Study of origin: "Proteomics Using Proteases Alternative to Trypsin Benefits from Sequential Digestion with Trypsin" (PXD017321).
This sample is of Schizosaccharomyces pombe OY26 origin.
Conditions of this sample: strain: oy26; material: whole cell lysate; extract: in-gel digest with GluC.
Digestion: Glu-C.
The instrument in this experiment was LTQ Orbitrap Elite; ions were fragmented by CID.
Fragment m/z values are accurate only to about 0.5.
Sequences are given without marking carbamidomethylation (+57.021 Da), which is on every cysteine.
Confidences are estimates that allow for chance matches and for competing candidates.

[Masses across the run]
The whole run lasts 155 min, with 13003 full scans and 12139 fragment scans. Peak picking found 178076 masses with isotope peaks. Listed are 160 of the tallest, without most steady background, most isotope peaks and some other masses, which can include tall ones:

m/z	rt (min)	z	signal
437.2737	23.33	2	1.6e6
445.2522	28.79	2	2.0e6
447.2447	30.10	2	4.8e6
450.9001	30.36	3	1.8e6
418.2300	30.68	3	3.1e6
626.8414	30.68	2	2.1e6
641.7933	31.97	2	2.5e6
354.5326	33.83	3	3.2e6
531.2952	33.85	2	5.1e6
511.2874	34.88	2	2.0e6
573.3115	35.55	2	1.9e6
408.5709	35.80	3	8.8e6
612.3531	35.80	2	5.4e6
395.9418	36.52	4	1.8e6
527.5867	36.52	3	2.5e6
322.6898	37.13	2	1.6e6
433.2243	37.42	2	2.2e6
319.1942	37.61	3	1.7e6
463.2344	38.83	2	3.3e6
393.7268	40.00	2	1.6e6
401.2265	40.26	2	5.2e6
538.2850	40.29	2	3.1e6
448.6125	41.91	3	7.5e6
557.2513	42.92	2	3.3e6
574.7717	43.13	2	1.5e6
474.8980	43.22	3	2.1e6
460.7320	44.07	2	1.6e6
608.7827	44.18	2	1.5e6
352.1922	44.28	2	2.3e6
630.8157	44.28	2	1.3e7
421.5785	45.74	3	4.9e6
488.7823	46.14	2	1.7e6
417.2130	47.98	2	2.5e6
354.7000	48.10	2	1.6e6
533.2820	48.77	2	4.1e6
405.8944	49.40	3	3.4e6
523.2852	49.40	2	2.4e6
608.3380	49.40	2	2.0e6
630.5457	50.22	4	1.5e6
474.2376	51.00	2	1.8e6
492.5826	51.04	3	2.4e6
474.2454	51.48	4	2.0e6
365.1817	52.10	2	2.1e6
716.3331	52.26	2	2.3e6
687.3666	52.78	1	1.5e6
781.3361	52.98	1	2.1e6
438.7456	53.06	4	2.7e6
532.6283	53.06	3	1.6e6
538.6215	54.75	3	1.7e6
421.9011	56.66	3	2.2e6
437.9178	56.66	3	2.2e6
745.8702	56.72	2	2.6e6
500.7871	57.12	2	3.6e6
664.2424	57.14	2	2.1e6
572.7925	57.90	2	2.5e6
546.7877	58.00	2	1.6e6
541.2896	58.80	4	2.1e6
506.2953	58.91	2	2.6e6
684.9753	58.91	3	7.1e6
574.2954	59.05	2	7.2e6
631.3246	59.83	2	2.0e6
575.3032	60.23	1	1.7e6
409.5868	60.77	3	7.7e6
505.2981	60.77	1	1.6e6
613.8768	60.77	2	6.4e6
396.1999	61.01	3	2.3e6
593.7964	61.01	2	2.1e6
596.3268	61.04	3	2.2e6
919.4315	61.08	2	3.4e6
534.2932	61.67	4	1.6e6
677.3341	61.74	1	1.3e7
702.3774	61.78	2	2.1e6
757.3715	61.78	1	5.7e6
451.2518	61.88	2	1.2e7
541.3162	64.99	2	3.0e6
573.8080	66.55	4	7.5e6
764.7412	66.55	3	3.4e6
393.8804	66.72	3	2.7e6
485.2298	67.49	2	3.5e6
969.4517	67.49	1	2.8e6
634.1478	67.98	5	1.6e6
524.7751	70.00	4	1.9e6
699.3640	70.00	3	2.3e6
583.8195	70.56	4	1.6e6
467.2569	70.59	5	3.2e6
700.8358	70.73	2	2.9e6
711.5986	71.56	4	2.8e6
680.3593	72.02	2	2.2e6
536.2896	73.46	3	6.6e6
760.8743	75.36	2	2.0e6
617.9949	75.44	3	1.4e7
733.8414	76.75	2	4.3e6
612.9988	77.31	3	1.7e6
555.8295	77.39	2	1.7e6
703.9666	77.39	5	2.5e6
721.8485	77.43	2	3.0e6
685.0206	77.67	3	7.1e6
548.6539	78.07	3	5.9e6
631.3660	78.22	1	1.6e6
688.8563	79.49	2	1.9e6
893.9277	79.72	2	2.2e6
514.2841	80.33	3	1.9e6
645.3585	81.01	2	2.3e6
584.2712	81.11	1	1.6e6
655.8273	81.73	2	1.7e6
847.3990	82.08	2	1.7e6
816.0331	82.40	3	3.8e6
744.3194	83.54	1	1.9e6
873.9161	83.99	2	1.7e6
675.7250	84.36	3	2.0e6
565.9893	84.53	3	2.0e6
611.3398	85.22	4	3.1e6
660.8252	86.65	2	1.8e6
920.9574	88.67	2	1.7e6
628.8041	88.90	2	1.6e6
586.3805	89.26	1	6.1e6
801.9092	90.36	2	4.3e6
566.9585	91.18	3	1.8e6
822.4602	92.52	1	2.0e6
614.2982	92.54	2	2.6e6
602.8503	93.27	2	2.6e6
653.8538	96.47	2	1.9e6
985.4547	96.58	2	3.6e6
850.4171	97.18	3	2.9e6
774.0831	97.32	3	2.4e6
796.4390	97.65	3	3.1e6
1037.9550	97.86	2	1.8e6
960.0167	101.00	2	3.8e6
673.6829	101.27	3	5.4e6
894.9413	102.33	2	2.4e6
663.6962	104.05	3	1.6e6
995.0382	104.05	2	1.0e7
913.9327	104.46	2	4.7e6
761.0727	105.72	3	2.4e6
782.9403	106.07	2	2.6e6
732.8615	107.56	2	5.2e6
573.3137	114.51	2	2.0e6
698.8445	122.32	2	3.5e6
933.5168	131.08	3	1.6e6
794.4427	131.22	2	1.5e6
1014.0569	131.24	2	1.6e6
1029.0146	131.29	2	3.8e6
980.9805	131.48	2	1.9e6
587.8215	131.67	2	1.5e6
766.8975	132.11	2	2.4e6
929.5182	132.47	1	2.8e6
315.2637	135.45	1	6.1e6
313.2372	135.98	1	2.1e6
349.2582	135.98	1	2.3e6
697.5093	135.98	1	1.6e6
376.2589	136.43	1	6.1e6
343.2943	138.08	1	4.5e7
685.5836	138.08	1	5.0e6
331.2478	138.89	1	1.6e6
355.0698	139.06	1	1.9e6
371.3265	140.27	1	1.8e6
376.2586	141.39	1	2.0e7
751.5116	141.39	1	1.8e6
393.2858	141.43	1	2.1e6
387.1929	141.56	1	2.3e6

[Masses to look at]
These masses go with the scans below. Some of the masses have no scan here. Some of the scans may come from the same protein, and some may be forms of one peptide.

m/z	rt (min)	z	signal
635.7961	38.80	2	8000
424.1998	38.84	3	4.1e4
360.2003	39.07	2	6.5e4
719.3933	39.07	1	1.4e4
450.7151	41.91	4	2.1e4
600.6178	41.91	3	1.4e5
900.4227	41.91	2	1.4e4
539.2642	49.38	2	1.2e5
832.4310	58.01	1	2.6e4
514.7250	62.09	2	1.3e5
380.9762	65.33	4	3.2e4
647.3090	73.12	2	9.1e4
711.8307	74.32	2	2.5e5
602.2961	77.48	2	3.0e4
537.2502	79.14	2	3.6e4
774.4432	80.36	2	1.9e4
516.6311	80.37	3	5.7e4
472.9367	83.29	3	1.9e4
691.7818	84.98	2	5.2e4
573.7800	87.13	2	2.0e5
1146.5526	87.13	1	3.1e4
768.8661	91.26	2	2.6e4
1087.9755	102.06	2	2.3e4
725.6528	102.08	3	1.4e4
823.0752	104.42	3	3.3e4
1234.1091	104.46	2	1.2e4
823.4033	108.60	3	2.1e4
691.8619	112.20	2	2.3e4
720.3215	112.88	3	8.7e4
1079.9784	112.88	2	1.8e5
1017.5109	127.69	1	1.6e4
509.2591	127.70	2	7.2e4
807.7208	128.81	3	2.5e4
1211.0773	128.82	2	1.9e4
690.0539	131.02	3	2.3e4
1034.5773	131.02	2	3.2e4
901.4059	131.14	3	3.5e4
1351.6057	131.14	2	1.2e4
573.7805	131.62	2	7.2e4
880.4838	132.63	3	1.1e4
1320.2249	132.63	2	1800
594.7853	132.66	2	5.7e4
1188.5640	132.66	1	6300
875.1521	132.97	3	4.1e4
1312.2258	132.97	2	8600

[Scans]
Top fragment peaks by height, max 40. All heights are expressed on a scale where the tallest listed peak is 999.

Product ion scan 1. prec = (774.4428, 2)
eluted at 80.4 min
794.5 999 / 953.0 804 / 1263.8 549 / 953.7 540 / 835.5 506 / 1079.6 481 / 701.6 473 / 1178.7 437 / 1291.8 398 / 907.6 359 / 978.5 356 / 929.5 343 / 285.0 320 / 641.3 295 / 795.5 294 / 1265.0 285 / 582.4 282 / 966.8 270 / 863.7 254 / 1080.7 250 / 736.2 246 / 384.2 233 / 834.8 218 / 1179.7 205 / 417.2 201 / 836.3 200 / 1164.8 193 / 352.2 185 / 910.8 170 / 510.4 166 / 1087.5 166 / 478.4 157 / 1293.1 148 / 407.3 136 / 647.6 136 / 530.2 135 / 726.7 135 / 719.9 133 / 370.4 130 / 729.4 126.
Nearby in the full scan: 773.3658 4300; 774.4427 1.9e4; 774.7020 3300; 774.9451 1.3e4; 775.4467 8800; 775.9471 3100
Fragment annotation: 285.0 y2+ | 352.2 b3-H2O+ | 370.4 b3+ | 384.2 y3+ | 582.4 y5+ | 641.3 b6+ | 794.5 y7+ | 795.5 y7+ iso1 | 907.6 y8+ | 978.5 y9+ | 1079.6 y10+ | 1080.7 y10+ iso1 | 1164.8 b11+ | 1178.7 y11+ | 1179.7 y11+ iso1 | 1263.8 b12+ | 1291.8 y12+
Top hit: KQIVTALPDVVVHE
Estimated confidence: 99%
Competing matches: none in contention

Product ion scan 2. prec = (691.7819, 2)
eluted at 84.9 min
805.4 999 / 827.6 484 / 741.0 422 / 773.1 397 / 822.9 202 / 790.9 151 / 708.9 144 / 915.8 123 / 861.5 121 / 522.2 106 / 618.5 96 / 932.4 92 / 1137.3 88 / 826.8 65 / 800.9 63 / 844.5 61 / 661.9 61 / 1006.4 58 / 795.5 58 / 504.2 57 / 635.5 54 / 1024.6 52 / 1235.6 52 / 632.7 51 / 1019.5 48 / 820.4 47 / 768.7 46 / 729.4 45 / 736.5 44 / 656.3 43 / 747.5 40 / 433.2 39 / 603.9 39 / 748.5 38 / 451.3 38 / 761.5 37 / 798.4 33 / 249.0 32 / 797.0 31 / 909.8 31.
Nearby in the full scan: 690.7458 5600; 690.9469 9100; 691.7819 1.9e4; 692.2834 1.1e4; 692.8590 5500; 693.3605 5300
Fragment annotation: 433.2 y4-H2O+ | 451.3 y4+ | 522.2 y5+ | 635.5 y6+ | 795.5 y7+ | 844.5 b7-NH3+ | 861.5 b7+ | 915.8 b8-NH3+ | 932.4 b8+ | 1019.5 b9+ | 1024.6 y9+ | 1235.6 b11+
Top hit: NLMDNCIASDTE
Estimated confidence: 99%
Competing matches: none in contention

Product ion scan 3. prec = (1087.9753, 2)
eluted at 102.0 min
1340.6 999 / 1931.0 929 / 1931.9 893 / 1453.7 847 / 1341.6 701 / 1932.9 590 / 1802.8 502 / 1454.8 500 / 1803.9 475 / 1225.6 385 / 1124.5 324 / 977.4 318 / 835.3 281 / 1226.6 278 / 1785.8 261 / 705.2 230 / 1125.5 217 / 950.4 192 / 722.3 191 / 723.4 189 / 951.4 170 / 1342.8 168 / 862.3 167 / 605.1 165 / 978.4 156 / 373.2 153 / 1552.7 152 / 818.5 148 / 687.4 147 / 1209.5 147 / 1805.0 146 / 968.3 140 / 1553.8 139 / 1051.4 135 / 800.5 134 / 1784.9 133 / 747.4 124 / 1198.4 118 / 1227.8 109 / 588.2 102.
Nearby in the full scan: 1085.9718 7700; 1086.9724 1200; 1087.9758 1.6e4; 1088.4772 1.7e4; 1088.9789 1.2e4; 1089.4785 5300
Fragment annotation: 373.2 y3+ | 605.1 b5-H2O+ | 705.2 b6-NH3+ | 722.3 b6+ | 747.4 y6+ | 818.5 b7-NH3+ | 835.3 b7+ | 862.3 y7+ | 950.4 b8+ | 977.4 y8+ | 978.4 y8+ iso1 | 1051.4 b9+ | 1124.5 y9+ | 1125.5 y9+ iso1 | 1198.4 b10+ | 1225.6 y10+ | 1226.6 y10+ iso1 | 1340.6 y11+ | 1341.6 y11+ iso1 | 1453.7 y12+ | 1454.8 y12+ iso1 | 1552.7 y13+ | 1553.8 y13+ iso1 | 1785.8 b15-NH3+ | 1802.8 b15+ | 1803.9 b15+ iso1 | 1931.0 b16+ | 1931.9 b16+ iso1
Top hit: TNYDEVIDTFDDM(ox)NLKPE
Estimated confidence: 99%
Competing matches: none in contention

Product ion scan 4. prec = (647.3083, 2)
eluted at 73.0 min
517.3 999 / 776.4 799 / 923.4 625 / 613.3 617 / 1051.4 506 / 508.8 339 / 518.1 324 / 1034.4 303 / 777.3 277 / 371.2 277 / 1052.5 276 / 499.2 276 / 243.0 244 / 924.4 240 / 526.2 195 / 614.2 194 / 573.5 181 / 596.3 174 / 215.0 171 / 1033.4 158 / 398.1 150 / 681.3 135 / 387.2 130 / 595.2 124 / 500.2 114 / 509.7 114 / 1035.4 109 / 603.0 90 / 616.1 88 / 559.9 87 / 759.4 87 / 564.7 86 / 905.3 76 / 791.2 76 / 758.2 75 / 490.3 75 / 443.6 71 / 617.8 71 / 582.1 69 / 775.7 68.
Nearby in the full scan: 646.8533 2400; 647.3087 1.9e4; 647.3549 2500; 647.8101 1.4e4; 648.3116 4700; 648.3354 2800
Fragment annotation: 215.0 a2+ | 243.0 b2+ | 371.2 b3+ | 398.1 y3+ | 490.3 a4+ | 499.2 y4+ | 517.3 b8++ or y8-H2O++ | 526.2 y8++ | 595.2 y5-H2O+ | 596.3 y5-NH3+ | 613.3 y5+ | 614.2 y5+ iso1 | 681.3 b5+ | 758.2 y6-H2O+ | 776.4 y6+ | 905.3 y7-H2O+ | 923.4 y7+ | 924.4 y7+ iso1 | 1033.4 b8+ | 1034.4 y8-NH3+ | 1035.4 y8-NH3+ iso1 | 1051.4 y8+ | 1052.5 y8+ iso1
Top hit: IEQFYNTHIE
Estimated confidence: 99%
Competing matches: none in contention

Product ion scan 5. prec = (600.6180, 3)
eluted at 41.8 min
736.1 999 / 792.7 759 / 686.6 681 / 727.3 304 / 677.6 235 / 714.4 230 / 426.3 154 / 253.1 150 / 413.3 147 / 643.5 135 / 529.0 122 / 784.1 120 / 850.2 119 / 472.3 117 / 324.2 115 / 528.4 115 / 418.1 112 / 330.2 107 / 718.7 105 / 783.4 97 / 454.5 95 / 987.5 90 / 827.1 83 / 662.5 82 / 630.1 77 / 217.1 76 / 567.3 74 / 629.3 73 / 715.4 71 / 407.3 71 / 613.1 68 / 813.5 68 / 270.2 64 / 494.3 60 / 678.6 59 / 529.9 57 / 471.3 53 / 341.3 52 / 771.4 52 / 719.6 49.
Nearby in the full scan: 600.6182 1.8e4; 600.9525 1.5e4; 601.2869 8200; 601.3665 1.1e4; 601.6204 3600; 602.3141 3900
Fragment annotation: 217.1 b2+ | 330.2 b3+ | 407.3 y7++ | 413.3 y3+ | 494.3 b9++ | 528.4 y4+ | 529.0 y9++ | 567.3 y15+++ | 629.3 y11++ | 643.5 y5+ | 686.6 y12++ | 714.4 y6+ | 715.4 y6+ iso1 | 736.1 y13++ | 783.4 y14-H2O++ | 792.7 y14++ | 813.5 y7+ | 827.1 b15++ | 850.2 y15++ | 987.5 b9+
Top hit: TDIVNSNKDVADDHKE
Estimated confidence: 99%
Competing matches: none in contention

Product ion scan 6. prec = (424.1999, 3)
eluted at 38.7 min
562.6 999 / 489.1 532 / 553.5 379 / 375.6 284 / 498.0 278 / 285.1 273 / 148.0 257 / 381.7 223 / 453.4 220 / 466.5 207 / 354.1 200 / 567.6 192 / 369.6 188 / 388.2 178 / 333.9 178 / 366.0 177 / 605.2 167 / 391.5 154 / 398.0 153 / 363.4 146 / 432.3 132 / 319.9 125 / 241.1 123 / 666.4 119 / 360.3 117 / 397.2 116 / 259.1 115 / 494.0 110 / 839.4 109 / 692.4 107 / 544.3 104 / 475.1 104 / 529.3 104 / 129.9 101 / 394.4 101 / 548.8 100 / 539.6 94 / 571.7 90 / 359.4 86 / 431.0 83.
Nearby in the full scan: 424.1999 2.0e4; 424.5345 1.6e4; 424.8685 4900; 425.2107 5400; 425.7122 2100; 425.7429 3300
Fragment annotation: 148.0 y1+ | 259.1 y2-H2O+ | 285.1 b2+ | 333.9 b5++ | 388.2 y3-H2O+ | 398.0 b6++ | 432.3 b3+ | 489.1 b8-H2O++ or b8-NH3++ | 494.0 y8++ | 498.0 b8++ | 529.3 b4+ | 553.5 b9-H2O++ | 562.6 b9++ | 567.6 y9++ | 605.2 y5+ | 666.4 b5+ | 839.4 y7+
Top hit: HFFPHKAEEE
Estimated confidence: 99%
Competing matches: none in contention

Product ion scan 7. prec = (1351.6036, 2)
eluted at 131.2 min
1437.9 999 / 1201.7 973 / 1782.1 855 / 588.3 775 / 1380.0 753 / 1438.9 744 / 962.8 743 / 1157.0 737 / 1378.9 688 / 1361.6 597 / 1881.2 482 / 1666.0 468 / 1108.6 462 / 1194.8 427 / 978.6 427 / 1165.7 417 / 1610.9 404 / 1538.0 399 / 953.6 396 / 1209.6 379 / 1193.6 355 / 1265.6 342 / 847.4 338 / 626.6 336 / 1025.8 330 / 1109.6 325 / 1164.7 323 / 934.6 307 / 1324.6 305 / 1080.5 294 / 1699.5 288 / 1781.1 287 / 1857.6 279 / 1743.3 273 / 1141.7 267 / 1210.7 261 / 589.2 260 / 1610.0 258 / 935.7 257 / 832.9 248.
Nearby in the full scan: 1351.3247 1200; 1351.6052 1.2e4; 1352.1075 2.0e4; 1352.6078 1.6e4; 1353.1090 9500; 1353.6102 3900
Fragment annotation: 1108.6 y9+ | 1109.6 y9+ iso1 | 1209.6 y10+ | 1210.7 y10+ iso1 | 1265.6 b11+ | 1324.6 y11+ | 1378.9 b12+ | 1437.9 y12+ | 1438.9 y12+ iso1 | 1666.0 y14+ | 1781.1 y15+
Top hit: DSVIETNYDEVIDTFDDMNLKPE
Estimated confidence: 90%
Competing matches: none in contention

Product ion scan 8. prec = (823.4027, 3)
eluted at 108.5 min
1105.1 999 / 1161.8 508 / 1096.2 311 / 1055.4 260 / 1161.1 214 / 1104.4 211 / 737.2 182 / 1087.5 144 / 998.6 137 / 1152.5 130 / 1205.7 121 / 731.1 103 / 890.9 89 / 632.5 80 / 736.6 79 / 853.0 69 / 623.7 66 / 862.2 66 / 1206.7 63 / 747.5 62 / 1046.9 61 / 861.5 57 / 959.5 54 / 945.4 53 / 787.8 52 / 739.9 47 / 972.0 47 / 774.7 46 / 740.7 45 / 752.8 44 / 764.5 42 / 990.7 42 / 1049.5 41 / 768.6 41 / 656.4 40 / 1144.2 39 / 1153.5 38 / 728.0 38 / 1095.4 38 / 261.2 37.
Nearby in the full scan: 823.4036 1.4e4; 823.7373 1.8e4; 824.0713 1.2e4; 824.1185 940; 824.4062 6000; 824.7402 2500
Fragment annotation: 261.2 y2+ | 632.5 b12++ | 731.1 b14-H2O++ | 739.9 b14++ | 747.5 y7+ | 764.5 b7+ | 768.6 b15++ | 990.7 y9+ | 1049.5 b10+ | 1055.4 b20++ | 1104.4 b21++ | 1152.5 b22-NH3++ or b22-H2O++ | 1161.1 b22++ | 1205.7 y11+ | 1206.7 y11+ iso1
Top hit: TSFNDKAN(deam)GLTISQGWTTANVLE
Estimated confidence: 75%
Competing matches: TSFN(deam)DKANGLTISQGWTTANVLE (prob. 5%); anything else (prob. 20%)
Same sequence; the site is what is uncertain.

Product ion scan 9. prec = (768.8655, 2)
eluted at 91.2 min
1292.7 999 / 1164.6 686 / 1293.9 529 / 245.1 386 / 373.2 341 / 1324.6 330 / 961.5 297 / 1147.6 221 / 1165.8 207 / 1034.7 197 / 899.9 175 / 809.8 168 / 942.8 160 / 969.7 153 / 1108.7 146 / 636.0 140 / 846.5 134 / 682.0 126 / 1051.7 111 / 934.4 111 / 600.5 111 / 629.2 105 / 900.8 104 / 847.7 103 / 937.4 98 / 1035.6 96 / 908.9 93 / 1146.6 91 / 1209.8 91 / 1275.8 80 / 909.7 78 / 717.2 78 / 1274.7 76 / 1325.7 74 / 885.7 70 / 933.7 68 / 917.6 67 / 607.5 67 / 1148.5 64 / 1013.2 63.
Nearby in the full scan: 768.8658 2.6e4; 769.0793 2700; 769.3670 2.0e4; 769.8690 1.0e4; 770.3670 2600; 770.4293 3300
Compared with scan 7, the neutral mass is about 1165.48 Da lighter. The peaks in common include that scan's y9+, y10+ and y11+.
Fragment annotation: 245.1 y2+ | 373.2 y3+ | 600.5 y5+ | 846.5 y7+ | 909.7 a8+ | 937.4 b8+ | 961.5 y8+ | 1051.7 b9+ | 1108.7 y9+ | 1146.6 b10-H2O+ | 1147.6 b10-NH3+ | 1148.5 b10-NH3+ iso1 | 1164.6 b10+ | 1165.8 b10+ iso1 | 1209.8 y10+ | 1274.7 b11-H2O+ | 1275.8 b11-NH3+ | 1292.7 b11+ | 1293.9 b11+ iso1 | 1324.6 y11+ | 1325.7 y11+ iso1
Top hit: VIDTFDDMNLKPE
Estimated confidence: 99%
Competing matches: none in contention

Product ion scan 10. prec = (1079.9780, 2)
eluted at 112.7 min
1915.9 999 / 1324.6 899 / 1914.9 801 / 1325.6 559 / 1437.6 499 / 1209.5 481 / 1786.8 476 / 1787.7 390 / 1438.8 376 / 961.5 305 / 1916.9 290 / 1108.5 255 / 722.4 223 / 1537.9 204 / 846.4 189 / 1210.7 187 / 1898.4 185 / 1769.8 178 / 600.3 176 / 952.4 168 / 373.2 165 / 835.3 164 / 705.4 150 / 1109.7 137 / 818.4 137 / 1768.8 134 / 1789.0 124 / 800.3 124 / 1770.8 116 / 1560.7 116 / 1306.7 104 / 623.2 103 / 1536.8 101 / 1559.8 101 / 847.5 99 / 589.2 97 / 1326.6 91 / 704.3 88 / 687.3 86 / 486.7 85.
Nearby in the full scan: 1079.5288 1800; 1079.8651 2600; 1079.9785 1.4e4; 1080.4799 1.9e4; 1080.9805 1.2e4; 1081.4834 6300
Compared with scan 3, the neutral mass is about 15.99 Da lighter. Shared peaks include that scan's b6+, b7+ and y3+. Shifted by that mass: that scan's b15+ to 1786.8, b16+ to 1914.9, y7+ to 846.4, y8+ to 961.5, y9+ to 1108.5.
Fragment annotation: 373.2 y3+ | 600.3 y5+ | 623.2 b5+ | 704.3 b6-H2O+ | 705.4 b6-NH3+ | 722.4 b6+ | 818.4 b7-NH3+ | 835.3 b7+ | 846.4 y7+ | 847.5 y7+ iso1 | 961.5 y8+ | 1108.5 y9+ | 1109.7 y9+ iso1 | 1209.5 y10+ | 1210.7 y10+ iso1 | 1306.7 y11-H2O+ | 1324.6 y11+ | 1325.6 y11+ iso1 | 1437.6 y12+ | 1438.8 y12+ iso1 | 1536.8 y13+ | 1559.8 b13+ | 1560.7 b13+ iso1 | 1768.8 b15-H2O+ | 1786.8 b15+ | 1787.7 b15+ iso1 | 1914.9 b16+ | 1915.9 b16+ iso1
Top hit: TNYDEVIDTFDDMNLKPE
Estimated confidence: 99%
Competing matches: none in contention

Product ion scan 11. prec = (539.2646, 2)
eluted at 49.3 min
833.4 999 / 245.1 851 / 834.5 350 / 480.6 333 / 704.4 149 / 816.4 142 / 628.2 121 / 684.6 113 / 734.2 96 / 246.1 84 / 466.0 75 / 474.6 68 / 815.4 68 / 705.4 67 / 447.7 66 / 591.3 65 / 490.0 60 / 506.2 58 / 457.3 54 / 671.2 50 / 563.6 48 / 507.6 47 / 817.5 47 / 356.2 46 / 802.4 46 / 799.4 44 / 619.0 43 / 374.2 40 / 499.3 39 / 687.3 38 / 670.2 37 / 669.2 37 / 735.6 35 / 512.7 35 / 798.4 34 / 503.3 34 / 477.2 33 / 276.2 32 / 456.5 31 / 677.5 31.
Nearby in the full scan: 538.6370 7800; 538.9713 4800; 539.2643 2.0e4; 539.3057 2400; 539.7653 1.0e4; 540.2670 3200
Fragment annotation: 245.1 y2+ | 276.2 b2+ | 356.2 y3-H2O+ | 374.2 y3+ | 477.2 b4+ | 591.3 b5+ | 687.3 b6-NH3+ | 704.4 b6+ | 705.4 b6+ iso1 | 802.4 y7+ | 815.4 b7-H2O+ | 816.4 b7-NH3+ | 817.5 b7-NH3+ iso1 | 833.4 b7+ | 834.5 b7+ iso1
Top hit: FKNSNLEPE
Estimated confidence: 99%
Competing matches: none in contention

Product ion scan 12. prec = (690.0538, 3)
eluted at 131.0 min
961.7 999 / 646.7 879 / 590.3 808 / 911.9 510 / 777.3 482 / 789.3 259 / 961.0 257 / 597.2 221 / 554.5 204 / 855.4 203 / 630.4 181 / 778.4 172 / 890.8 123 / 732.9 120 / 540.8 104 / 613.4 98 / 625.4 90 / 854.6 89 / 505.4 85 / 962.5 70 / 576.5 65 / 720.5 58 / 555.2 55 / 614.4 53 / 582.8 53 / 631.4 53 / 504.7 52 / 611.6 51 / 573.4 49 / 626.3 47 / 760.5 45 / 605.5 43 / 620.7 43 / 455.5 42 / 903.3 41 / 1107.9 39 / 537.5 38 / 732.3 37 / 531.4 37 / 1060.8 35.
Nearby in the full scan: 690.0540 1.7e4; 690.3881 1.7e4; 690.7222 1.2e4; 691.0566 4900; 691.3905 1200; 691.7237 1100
Fragment annotation: 455.5 b8++ | 537.5 b5-NH3+ | 554.5 b5+ or b10++ | 590.3 b11++ | 605.5 y5+ | 646.7 b12++ | 720.5 y6+ | 760.5 y7-NH3+ | 777.3 y7+ | 778.4 y7+ iso1 | 789.3 b15++ | 854.6 b16++ | 890.8 y8+ | 911.9 b17++ | 961.0 b18++ | 961.7 y9+ | 962.5 y9+ iso1 | 1060.8 y10+ | 1107.9 b10+
Top hit: LAQQIQKVVVALGDLMNVE
Estimated confidence: 99%
Competing matches: none in contention

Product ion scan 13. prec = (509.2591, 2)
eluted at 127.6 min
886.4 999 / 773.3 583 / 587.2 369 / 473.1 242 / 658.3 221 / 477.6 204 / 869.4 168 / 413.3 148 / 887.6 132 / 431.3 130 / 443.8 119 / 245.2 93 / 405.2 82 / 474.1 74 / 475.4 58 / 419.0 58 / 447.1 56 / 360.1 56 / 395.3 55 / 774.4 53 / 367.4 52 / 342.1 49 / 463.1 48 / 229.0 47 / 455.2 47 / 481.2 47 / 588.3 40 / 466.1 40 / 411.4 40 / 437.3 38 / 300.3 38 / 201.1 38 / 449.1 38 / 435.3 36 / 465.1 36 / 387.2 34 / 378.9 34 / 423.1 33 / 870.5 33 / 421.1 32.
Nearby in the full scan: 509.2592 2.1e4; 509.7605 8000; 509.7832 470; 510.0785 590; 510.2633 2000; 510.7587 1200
Fragment annotation: 201.1 a2+ | 229.0 b2+ | 245.2 y2+ | 342.1 b3-H2O+ | 413.3 y4-H2O+ | 431.3 y4+ | 474.1 b4+ | 587.2 b5+ | 588.3 b5+ iso1 | 658.3 b6+ or y6+ | 773.3 b7+ | 774.4 b7+ iso1 | 869.4 b8-NH3+ | 870.5 b8-NH3+ iso1 | 886.4 y8+ | 887.6 y8+ iso1
Top hit: MPMNIADLI
Estimated confidence: 98%
Competing matches: none in contention

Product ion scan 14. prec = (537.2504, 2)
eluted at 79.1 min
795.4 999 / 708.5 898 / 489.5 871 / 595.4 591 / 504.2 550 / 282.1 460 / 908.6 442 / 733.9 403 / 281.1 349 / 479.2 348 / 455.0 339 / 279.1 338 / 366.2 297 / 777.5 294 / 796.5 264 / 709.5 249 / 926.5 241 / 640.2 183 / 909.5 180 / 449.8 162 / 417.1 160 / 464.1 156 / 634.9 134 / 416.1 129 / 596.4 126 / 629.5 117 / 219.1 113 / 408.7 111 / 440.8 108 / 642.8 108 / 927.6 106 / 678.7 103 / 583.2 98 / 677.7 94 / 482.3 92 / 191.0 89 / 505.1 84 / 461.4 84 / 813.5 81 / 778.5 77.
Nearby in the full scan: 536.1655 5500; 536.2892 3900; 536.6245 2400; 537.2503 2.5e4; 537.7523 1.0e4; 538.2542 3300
Fragment annotation: 279.1 y2+ | 366.2 y3+ | 479.2 y4+ | 482.3 b5+ | 595.4 b6+ | 596.4 b6+ iso1 | 708.5 b7+ | 709.5 b7+ iso1 | 777.5 b8-H2O+ | 778.5 b8-H2O+ iso1 | 795.4 b8+ | 796.5 b8+ iso1 | 908.6 b9-H2O+ | 909.5 b9-H2O+ iso1 | 926.5 b9+ | 927.6 b9+ iso1
Top hit: DAHSAILSME
Estimated confidence: 99%
Competing matches: none in contention

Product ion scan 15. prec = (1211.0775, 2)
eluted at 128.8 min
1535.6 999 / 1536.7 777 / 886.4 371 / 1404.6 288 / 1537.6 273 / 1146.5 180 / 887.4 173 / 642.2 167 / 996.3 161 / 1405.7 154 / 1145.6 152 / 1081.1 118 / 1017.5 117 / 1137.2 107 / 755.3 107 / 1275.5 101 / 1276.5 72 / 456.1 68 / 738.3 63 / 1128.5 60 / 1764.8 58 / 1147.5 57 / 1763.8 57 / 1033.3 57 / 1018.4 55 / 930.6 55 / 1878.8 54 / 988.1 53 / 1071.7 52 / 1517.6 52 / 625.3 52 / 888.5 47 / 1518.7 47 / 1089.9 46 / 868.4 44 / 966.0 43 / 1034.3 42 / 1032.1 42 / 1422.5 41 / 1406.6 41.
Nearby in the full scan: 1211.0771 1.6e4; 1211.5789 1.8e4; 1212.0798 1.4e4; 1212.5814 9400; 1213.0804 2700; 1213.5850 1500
Fragment annotation: 886.4 y8+ | 887.4 y8+ iso1 | 996.3 b16++ | 1017.5 y9+ | 1018.4 y9+ iso1 | 1033.3 b8+ | 1034.3 b8+ iso1 | 1081.1 y18-H2O++ | 1089.9 y18++ | 1145.6 b19++ or y19-H2O++ | 1146.5 b9+ or y10+ | 1275.5 y11+ or b10+ | 1404.6 b11+ | 1405.7 b11+ iso1 | 1517.6 b12-H2O+ | 1535.6 b12+ | 1536.7 b12+ iso1 | 1763.8 b14+ | 1764.8 b14+ iso1
Top hit: IEQFYNTHIEEMPMNIADLI
Estimated confidence: 90%
Competing matches: none in contention

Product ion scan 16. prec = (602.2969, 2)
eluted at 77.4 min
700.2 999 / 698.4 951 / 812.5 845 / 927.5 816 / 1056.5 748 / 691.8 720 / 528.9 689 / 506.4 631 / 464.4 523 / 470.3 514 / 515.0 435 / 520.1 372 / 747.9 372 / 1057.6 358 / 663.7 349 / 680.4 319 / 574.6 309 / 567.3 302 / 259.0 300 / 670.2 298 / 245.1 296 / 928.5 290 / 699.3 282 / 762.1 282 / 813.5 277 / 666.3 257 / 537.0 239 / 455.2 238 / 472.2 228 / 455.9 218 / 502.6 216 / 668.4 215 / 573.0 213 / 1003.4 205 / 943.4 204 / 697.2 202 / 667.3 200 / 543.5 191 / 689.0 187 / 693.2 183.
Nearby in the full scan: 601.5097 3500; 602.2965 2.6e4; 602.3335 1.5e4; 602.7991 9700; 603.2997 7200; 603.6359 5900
Fragment annotation: 464.4 b8++ | 470.3 b4+ | 528.9 b9++ | 680.4 b6-H2O+ | 698.4 b6+ | 699.3 b6+ iso1 | 812.5 b7+ | 813.5 b7+ iso1 | 927.5 b8+ | 928.5 b8+ iso1 | 1003.4 y8+ | 1056.5 b9+ | 1057.6 b9+ iso1
Top hit: LSLRDLNDEE
Estimated confidence: 98%
Competing matches: none in contention

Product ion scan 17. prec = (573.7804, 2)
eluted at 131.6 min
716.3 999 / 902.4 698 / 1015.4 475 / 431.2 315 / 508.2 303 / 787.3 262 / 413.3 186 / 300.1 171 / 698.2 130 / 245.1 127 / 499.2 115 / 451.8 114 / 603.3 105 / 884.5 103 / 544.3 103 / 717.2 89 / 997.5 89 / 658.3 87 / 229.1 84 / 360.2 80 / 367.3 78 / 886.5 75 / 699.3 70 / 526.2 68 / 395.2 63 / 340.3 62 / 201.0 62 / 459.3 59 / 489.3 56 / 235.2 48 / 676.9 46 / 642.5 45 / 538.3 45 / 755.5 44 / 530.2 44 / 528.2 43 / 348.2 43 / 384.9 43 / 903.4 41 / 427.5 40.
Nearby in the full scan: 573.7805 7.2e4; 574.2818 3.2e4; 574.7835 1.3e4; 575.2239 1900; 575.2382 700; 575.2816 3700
Compared with scan 13, this peptide measures about 129.04 Da heavier. Shared peaks include that scan's y2+, y4+ and y8+. Moved by the same mass: scan 13's b4+ to 603.3 (b5+ here), b5+ to 716.3 (b6+ here), b7+ to 902.4 (b8+ here).
Fragment annotation: 245.1 y2+ | 360.2 y3+ | 413.3 y4-H2O+ | 431.2 y4+ | 489.3 b4+ | 526.2 y5-H2O+ | 544.3 y5+ | 603.3 b5+ | 658.3 y6+ | 698.2 b6-H2O+ | 716.3 b6+ | 717.2 b6+ iso1 | 787.3 b7+ | 886.5 y8+ | 902.4 b8+ | 903.4 b8+ iso1 | 997.5 b9-H2O+ | 1015.4 b9+
Top hit: EMPMNIADLI
Estimated confidence: 99%
Competing matches: none in contention

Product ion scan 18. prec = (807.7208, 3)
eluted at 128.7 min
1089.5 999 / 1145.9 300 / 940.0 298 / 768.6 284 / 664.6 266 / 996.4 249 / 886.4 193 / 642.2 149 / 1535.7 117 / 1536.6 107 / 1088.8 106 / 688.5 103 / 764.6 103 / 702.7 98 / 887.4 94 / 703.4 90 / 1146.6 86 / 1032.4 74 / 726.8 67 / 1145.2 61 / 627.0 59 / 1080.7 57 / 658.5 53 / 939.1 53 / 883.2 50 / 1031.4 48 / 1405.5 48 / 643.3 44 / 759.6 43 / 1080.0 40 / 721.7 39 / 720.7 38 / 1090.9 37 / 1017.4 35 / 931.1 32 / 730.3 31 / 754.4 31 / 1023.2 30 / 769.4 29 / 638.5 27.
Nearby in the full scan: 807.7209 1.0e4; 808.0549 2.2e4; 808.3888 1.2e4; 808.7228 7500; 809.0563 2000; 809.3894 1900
Same neutral mass as scan 15, at another charge and at about the same time. Shared peaks include that scan's b12+, b16++ and y8+.
Fragment annotation: 638.5 b10++ | 658.5 y6+ | 702.7 b11++ | 754.4 y13-H2O++ | 759.6 b12-H2O++ | 768.6 b12++ | 886.4 y8+ | 887.4 y8+ iso1 | 996.4 b16++ | 1031.4 b17++ | 1080.0 b18-H2O++ | 1145.9 b19++ | 1146.6 y10+ or b9+ | 1535.7 b12+ | 1536.6 b12+ iso1
Top hit: IEQFYNTHIEEMPMNIADLI
Estimated confidence: 99%
Competing matches: none in contention

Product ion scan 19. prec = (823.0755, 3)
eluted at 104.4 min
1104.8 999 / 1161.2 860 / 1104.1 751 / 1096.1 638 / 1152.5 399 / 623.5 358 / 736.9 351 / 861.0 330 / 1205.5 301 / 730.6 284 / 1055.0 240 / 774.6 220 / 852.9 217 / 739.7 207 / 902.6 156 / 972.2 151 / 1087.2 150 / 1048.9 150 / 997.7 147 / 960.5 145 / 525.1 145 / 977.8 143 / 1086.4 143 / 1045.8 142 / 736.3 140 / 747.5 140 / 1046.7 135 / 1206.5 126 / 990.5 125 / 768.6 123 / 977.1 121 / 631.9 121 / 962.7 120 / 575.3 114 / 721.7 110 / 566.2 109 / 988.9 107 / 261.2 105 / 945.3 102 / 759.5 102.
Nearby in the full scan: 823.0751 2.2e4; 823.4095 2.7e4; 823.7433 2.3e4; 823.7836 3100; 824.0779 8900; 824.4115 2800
Fragment annotation: 261.2 y2+ | 525.1 b10++ | 566.2 b11-H2O++ | 575.3 b11++ | 631.9 b12++ | 736.3 a7+ | 739.7 b14++ | 747.5 y7+ | 861.0 b16++ | 902.6 b17-H2O++ | 990.5 y9+ | 997.7 b19++ | 1045.8 b20-H2O++ | 1055.0 b20++ | 1104.1 b21++ | 1205.5 y11+ | 1206.5 y11+ iso1
Top hit: TSFNDKANGLTISQGWTTANVLE
Estimated confidence: 90%
Competing matches: none in contention

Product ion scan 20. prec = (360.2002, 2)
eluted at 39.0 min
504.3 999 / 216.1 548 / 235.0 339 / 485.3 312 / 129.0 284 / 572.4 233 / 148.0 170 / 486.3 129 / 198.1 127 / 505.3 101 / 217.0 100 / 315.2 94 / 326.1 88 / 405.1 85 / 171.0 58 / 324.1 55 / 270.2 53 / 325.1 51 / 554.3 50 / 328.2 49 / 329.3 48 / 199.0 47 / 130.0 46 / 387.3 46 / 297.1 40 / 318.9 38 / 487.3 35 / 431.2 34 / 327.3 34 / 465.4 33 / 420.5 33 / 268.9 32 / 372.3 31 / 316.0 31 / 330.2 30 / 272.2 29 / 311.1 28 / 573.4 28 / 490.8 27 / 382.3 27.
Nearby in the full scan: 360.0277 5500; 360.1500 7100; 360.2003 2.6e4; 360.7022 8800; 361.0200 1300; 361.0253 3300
Fragment annotation: 148.0 y1+ | 198.1 b2-H2O+ | 216.1 b2+ | 235.0 y2+ | 297.1 b3-H2O+ | 315.2 b3+ | 372.3 b4+ | 405.1 y4+ | 485.3 b5+ | 486.3 b5+ iso1 | 504.3 y5+ | 505.3 y5+ iso1 | 554.3 b6-H2O+ | 572.4 b6+ | 573.4 b6+ iso1
Top hit: SKVGLSE
Estimated confidence: 99%
Competing matches: none in contention

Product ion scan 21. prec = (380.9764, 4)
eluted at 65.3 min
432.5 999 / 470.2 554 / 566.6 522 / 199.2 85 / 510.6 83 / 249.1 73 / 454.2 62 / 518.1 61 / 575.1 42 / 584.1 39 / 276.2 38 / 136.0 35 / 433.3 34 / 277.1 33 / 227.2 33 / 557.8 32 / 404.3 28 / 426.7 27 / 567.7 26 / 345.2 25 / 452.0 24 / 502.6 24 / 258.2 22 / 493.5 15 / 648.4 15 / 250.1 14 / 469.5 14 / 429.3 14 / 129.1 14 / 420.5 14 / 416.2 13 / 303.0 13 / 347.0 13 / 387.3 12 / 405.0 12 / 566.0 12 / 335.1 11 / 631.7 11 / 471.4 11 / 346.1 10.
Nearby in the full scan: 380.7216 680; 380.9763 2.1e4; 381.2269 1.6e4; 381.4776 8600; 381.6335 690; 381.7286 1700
Fragment annotation: 258.2 y2-H2O+ | 276.2 y2+ | 470.2 b4-H2O+ | 471.4 b4-H2O+ iso1 | 566.6 b9++
Top hit: FIINFLLDRLKE
Estimated confidence: 40%
Competing matches: anything else (prob. 60%)

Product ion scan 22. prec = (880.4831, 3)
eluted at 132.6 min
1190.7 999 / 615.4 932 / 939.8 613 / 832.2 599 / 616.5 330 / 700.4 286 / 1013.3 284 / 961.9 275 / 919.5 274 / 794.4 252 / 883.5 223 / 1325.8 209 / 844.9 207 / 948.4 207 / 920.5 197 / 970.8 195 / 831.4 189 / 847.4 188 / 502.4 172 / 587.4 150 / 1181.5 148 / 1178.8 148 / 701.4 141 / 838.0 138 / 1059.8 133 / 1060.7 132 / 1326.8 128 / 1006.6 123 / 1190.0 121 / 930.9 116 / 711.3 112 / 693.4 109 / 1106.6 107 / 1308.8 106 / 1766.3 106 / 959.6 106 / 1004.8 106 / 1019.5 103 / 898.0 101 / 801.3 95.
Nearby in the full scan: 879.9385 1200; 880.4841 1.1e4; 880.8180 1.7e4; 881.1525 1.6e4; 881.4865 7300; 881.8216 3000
Fragment annotation: 502.4 b4+ | 587.4 a5+ | 615.4 b5+ | 616.5 b5+ iso1 | 700.4 y6+ | 701.4 y6+ iso1 | 711.3 b13++ | 838.0 b16-H2O++ or b16-NH3++ | 847.4 y7+ | 948.4 y8+ | 970.8 b18++ | 1019.5 y9+ | 1106.6 y10+
Top hit: IFQLLPPTAQVVLLSATM(ox)PQDVLE
Estimated confidence: 90%
Competing matches: none in contention

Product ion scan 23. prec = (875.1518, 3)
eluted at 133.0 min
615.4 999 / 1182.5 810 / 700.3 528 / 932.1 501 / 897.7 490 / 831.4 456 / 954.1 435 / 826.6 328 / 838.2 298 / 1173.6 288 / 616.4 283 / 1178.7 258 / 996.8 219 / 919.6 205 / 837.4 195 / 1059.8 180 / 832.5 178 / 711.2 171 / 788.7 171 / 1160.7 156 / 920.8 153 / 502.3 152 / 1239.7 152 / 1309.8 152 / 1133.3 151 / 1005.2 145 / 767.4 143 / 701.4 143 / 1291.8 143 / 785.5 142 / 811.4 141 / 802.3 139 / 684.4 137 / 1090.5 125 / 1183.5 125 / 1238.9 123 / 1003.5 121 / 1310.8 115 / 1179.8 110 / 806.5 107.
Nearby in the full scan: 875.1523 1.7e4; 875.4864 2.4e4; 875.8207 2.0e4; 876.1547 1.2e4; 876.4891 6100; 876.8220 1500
Relative to scan 22, this peptide measures about 15.99 Da lighter. Shared peaks include scan 22's b4+, b5+, b13++ and y6+. Moved by the same mass: that scan's y7+ to 831.4, y9+ to 1003.5, y10+ to 1090.5.
Fragment annotation: 502.3 b4+ | 615.4 b5+ | 616.4 b5+ iso1 | 684.4 a6+ | 700.3 y6+ | 701.4 y6+ iso1 | 711.2 b13++ | 767.4 b14++ | 831.4 y7+ | 832.5 y7+ iso1 | 1003.5 y9+ | 1090.5 y10+ | 1182.5 b22++ | 1238.9 b23++
Top hit: IFQLLPPTAQVVLLSATMPQDVLE
Estimated confidence: 90%
Competing matches: none in contention

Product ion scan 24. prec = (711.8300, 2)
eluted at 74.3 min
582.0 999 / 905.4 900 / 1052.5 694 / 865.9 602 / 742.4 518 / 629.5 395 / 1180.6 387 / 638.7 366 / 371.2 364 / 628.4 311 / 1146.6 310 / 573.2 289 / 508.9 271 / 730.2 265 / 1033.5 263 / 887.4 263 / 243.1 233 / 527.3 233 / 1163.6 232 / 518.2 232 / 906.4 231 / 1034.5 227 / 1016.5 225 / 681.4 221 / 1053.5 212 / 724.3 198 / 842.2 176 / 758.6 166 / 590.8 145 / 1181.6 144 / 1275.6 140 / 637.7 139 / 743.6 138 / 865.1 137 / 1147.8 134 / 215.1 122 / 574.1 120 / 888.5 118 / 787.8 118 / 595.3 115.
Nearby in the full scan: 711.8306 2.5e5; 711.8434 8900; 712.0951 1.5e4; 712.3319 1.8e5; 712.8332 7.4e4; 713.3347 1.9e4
Compared with scan 4, the neutral mass is about 129.04 Da heavier. Recurring here: that scan's b2+, b3+, b5+ and b8+. Moved by the same mass: that scan's y3+ to 527.3 (y4+ here), y4+ to 628.4 (y5+ here), y5+ to 742.4 (y6+ here), y6+ to 905.4 (y7+ here), y7+ to 1052.5 (y8+ here).
Fragment annotation: 215.1 a2+ | 243.1 b2+ | 371.2 b3+ | 518.2 b4+ | 527.3 y4+ | 582.0 y9-H2O++ | 590.8 y9++ | 628.4 y5+ | 638.7 b10++ | 681.4 b5+ | 724.3 y6-H2O+ | 742.4 y6+ | 743.6 y6+ iso1 | 887.4 y7-H2O+ | 905.4 y7+ | 906.4 y7+ iso1 | 1016.5 b8-NH3+ | 1033.5 b8+ | 1052.5 y8+ | 1053.5 y8+ iso1 | 1146.6 b9+ | 1147.8 b9+ iso1 | 1163.6 y9-NH3+ | 1180.6 y9+ | 1181.6 y9+ iso1 | 1275.6 b10+
Top hit: IEQFYNTHIEE
Estimated confidence: 99%
Competing matches: none in contention

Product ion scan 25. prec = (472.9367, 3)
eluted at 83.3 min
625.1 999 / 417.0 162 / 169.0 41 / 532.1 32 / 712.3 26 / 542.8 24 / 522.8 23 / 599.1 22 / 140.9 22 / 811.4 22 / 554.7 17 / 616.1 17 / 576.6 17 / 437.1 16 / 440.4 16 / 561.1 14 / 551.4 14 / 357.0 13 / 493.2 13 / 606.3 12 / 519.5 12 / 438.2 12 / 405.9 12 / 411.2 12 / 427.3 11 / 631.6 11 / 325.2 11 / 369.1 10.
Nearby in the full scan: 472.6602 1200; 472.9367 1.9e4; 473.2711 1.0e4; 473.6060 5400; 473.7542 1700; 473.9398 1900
Fragment annotation: none
Top hit: unidentified

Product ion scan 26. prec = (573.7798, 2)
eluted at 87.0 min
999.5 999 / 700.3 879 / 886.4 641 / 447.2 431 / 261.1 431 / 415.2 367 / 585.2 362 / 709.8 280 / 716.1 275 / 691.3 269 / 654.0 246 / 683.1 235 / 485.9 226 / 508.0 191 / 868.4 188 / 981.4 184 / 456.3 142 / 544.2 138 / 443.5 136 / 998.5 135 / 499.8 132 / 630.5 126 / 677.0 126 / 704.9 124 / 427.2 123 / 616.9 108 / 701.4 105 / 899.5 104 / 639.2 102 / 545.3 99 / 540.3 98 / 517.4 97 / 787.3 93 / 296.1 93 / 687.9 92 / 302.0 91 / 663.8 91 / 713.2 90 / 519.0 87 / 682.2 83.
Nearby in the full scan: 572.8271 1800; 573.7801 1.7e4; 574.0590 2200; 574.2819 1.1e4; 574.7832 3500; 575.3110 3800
Fragment annotation: 261.1 y2+ | 447.2 y4+ | 456.3 b4+ | 585.2 b5+ | 682.2 b6-H2O+ | 691.3 y6+ | 700.3 b6+ | 701.4 b6+ iso1 | 787.3 b7+ | 868.4 b8-H2O+ | 886.4 b8+ | 981.4 b9-H2O+ | 999.5 b9+
Top hit: VDQLEDSVIE
Estimated confidence: 99%
Competing matches: none in contention

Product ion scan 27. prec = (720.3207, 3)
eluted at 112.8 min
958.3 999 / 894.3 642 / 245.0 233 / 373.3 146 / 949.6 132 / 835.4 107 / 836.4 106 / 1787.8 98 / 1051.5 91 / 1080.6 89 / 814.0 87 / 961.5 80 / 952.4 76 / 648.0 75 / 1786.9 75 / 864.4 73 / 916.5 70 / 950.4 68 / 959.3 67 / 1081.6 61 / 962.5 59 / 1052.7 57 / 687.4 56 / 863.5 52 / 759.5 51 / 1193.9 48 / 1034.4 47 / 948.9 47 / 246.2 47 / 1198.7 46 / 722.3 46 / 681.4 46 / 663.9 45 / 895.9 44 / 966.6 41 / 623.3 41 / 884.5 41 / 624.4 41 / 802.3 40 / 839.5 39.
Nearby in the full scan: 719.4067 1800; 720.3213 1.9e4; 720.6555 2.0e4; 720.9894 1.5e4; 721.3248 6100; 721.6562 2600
Same neutral mass as scan 10, at another charge and at about the same time. The peaks in common include scan 10's b5+, b6+, b7+, b15+, y3+ and y8+.
Fragment annotation: 245.0 y2+ | 373.3 y3+ | 623.3 b5+ | 722.3 b6+ | 835.4 b7+ | 894.3 b15++ | 948.9 b16-H2O++ | 958.3 b16++ | 961.5 y8+ | 962.5 y8+ iso1 | 1034.4 b9-NH3+ | 1051.5 b9+ | 1052.7 b9+ iso1 | 1198.7 b10+ | 1786.9 b15+ | 1787.8 b15+ iso1
Top hit: TNYDEVIDTFDDMNLKPE
Estimated confidence: 90%
Competing matches: none in contention

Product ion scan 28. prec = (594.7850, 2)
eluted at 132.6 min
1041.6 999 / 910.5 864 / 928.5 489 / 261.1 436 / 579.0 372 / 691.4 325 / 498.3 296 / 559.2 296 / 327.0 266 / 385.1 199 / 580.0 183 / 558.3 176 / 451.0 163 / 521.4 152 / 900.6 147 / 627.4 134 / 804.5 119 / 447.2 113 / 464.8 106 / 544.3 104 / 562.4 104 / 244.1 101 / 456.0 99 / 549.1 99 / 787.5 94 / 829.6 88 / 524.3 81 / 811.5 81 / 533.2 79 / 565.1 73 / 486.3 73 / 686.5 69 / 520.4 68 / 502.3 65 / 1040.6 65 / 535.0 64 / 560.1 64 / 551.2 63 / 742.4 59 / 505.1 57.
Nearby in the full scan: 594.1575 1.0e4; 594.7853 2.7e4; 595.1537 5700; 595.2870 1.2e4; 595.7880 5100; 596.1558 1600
Against scan 26, the neutral mass is about 42.01 Da heavier. Shared peaks include that scan's y2+, y4+ and y6+. Shifted by that mass: that scan's b4+ to 498.3, b5+ to 627.4, b6+ to 742.4, b8+ to 928.5, b9+ to 1041.6.
Fragment annotation: 244.1 y2-NH3+ | 261.1 y2+ | 385.1 b3+ | 447.2 y4+ | 498.3 b4+ | 544.3 y5-H2O+ | 562.4 y5+ | 627.4 b5+ | 691.4 y6+ | 742.4 b6+ | 804.5 y7+ | 811.5 b7-H2O+ | 910.5 b8-H2O+ | 928.5 b8+ | 1041.6 b9+
Top hit: (ac)-VDQLEDSVIE
Estimated confidence: 99%
Competing matches: none in contention

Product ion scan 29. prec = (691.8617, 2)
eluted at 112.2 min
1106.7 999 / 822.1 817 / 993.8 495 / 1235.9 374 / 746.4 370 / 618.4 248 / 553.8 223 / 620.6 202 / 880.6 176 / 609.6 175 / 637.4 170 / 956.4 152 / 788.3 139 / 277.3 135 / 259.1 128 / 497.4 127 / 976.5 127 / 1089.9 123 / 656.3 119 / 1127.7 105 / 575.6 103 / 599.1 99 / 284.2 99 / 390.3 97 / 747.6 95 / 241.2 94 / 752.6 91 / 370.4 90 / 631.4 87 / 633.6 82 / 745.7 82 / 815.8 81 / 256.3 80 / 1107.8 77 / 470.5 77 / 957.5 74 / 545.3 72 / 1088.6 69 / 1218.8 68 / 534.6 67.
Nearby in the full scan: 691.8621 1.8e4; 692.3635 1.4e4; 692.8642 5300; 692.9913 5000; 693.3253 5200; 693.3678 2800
Fragment annotation: 256.3 b3+ | 259.1 y2-H2O+ | 277.3 y2+ | 370.4 b4+ | 390.3 y3+ | 620.6 b7-NH3+ | 631.4 y5+ | 637.4 b7+ | 746.4 y6+ | 747.6 y6+ iso1 | 752.6 b8+ | 880.6 b9+ | 956.4 y8+ | 957.5 y8+ iso1 | 993.8 b10+ | 1088.6 b11-H2O+ | 1089.9 b11-NH3+ | 1106.7 b11+ | 1107.8 b11+ iso1 | 1127.7 y10+ | 1218.8 b12-NH3+ | 1235.9 b12+
Top hit: IAANGPIDQLLEE
Estimated confidence: 99%
Competing matches: none in contention

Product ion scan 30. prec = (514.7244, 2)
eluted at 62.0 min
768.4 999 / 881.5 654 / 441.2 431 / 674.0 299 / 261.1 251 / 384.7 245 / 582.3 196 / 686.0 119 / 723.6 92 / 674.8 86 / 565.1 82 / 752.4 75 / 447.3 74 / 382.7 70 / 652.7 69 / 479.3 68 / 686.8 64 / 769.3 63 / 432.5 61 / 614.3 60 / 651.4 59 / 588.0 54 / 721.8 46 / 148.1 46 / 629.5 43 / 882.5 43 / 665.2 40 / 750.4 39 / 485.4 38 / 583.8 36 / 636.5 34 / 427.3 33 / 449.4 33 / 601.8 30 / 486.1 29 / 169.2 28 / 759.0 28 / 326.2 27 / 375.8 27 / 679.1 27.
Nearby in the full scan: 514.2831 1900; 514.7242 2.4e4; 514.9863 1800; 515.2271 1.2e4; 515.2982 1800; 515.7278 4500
Fragment annotation: none
Top hit: no peptide assigned

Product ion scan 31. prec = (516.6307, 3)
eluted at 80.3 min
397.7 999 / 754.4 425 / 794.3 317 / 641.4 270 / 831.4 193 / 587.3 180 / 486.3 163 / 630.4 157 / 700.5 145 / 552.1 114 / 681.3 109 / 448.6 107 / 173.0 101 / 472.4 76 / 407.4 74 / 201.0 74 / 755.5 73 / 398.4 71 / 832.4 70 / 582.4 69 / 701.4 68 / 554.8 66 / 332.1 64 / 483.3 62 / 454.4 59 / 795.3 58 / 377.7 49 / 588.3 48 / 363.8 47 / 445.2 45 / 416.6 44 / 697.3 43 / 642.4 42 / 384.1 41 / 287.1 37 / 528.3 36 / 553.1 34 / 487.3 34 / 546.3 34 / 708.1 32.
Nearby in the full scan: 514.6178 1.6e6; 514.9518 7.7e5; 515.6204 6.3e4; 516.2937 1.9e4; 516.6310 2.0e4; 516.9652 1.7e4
Same neutral mass as scan 1, in a different charge state and at about the same time. The peaks in common include scan 1's b6+, y3+, y5+ and y7+.
Fragment annotation: 377.7 b7++ | 384.1 y3+ | 397.7 y7++ | 445.2 y8-H2O++ | 454.4 y8++ | 483.3 y4+ | 582.4 y5+ | 641.4 b6+ | 642.4 b6+ iso1 | 697.3 y6+ | 754.4 b7+ | 755.5 b7+ iso1 | 794.3 y7+ | 795.3 y7+ iso1
Top hit: KQIVTALPDVVVHE
Estimated confidence: 99%
Competing matches: none in contention

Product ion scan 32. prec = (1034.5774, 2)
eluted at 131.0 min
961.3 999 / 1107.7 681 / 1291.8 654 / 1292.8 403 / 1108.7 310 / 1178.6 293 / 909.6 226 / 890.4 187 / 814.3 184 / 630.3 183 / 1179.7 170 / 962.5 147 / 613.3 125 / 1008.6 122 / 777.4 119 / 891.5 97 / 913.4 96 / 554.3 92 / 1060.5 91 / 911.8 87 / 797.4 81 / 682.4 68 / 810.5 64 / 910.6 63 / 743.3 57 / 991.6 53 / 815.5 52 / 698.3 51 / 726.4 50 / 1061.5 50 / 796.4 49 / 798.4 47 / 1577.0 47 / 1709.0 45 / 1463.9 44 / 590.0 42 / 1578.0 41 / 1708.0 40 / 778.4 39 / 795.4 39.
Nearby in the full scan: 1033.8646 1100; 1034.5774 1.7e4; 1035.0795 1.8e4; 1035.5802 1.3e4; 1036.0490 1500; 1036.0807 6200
The same neutral mass as scan 12, at another charge and at about the same time. Shared peaks include scan 12's b10+, b11++, b17++, y7+, y8+, y9+ and y10+.
Fragment annotation: 554.3 b5+ | 590.0 b11++ | 682.4 b6+ | 777.4 y7+ | 778.4 y7+ iso1 | 810.5 b7+ | 814.3 y15++ | 890.4 y8+ | 909.6 b8+ | 910.6 b8+ iso1 | 911.8 b17++ | 961.3 y9+ | 962.5 y9+ iso1 | 991.6 b9-NH3+ | 1008.6 b9+ | 1060.5 y10+ | 1061.5 y10+ iso1 | 1107.7 b10+ | 1108.7 b10+ iso1 | 1178.6 b11+ | 1179.7 b11+ iso1 | 1291.8 b12+ | 1292.8 b12+ iso1 | 1463.9 b14+ | 1577.0 b15+ | 1578.0 b15+ iso1 | 1708.0 b16+ | 1709.0 b16+ iso1
Top hit: LAQQIQKVVVALGDLMNVE
Estimated confidence: 99%
Competing matches: none in contention

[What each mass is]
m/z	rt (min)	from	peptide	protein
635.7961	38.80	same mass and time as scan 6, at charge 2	HFFPHKAEEE	ptc3
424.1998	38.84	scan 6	HFFPHKAEEE	ptc3
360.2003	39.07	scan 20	SKVGLSE	por1
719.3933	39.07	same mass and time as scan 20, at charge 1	SKVGLSE	por1
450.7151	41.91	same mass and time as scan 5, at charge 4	TDIVNSNKDVADDHKE	ptc3
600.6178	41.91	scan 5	TDIVNSNKDVADDHKE	ptc3
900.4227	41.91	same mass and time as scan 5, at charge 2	TDIVNSNKDVADDHKE	ptc3
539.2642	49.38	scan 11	FKNSNLEPE	ptc3
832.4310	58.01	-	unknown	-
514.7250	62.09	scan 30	unknown	-
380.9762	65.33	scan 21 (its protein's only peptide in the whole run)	FIINFLLDRLKE (only a guess)	urb2, if the peptide is right (rests on one peptide)
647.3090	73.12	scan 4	IEQFYNTHIE	tif1
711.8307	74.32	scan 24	IEQFYNTHIEE	tif1
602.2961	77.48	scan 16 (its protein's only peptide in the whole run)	LSLRDLNDEE	SPAC664.03 (rests on one peptide)
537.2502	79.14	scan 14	DAHSAILSME	ptc3
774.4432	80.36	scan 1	KQIVTALPDVVVHE	ptc3
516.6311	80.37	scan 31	KQIVTALPDVVVHE	ptc3
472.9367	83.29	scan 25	unknown	-
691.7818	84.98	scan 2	NLMDNCIASDTE	ptc3
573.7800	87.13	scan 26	VDQLEDSVIE	tif1
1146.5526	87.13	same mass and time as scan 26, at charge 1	VDQLEDSVIE	tif1
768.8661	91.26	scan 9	VIDTFDDMNLKPE	tif1
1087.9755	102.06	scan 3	TNYDEVIDTFDDM(ox)NLKPE	tif1
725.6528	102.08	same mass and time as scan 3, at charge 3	TNYDEVIDTFDDM(ox)NLKPE	tif1
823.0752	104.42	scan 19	TSFNDKANGLTISQGWTTANVLE	por1
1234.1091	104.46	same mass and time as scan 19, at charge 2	TSFNDKANGLTISQGWTTANVLE	por1
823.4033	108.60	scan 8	TSFNDKAN(deam)GLTISQGWTTANVLE (uncertain)	por1, if the peptide is right
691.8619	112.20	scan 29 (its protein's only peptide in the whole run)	IAANGPIDQLLEE	SPAC17G8.08c (rests on one peptide)
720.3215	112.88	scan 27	TNYDEVIDTFDDMNLKPE	tif1
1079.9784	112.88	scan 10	TNYDEVIDTFDDMNLKPE	tif1
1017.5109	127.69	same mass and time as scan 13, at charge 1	MPMNIADLI	tif1
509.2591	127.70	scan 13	MPMNIADLI	tif1
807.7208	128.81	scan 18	IEQFYNTHIEEMPMNIADLI	tif1
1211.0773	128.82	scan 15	IEQFYNTHIEEMPMNIADLI	tif1
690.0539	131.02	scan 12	LAQQIQKVVVALGDLMNVE	tif1
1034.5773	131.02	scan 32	LAQQIQKVVVALGDLMNVE	tif1
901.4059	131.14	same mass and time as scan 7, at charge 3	DSVIETNYDEVIDTFDDMNLKPE	tif1
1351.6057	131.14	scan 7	DSVIETNYDEVIDTFDDMNLKPE	tif1
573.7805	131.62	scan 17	EMPMNIADLI	tif1
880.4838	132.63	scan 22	IFQLLPPTAQVVLLSATM(ox)PQDVLE	tif1
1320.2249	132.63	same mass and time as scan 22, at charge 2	IFQLLPPTAQVVLLSATM(ox)PQDVLE	tif1
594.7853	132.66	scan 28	(ac)-VDQLEDSVIE	tif1
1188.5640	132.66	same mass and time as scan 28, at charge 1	(ac)-VDQLEDSVIE	tif1
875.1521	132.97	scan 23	IFQLLPPTAQVVLLSATMPQDVLE	tif1
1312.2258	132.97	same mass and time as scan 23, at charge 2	IFQLLPPTAQVVLLSATMPQDVLE	tif1

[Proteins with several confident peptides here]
- Scans 1, 2, 5, 6, 11, 14 and 31: 6 peptides of Protein phosphatase 2C homolog 3 (ptc3, Q09173). These scans cover residues 38-47, 195-217, 261-272, 378-387 and 393-408 of its 414 residues.
- Scans 3, 4, 7, 9, 10, 12, 13, 15, 17, 18, 22, 23, 24, 26, 27, 28 and 32: 11 peptides of ATP-dependent RNA helicase eIF4A (tif1, P47943). These scans cover residues 2-29, 99-117, 185-208 and 373-392 of its 392 residues.
- Scans 19 and 20: 2 peptides of Non-selective voltage-gated ion channel (por1, Q9P544). These scans cover residues 58-87 of its 282 residues. Scan 8 may belong here too.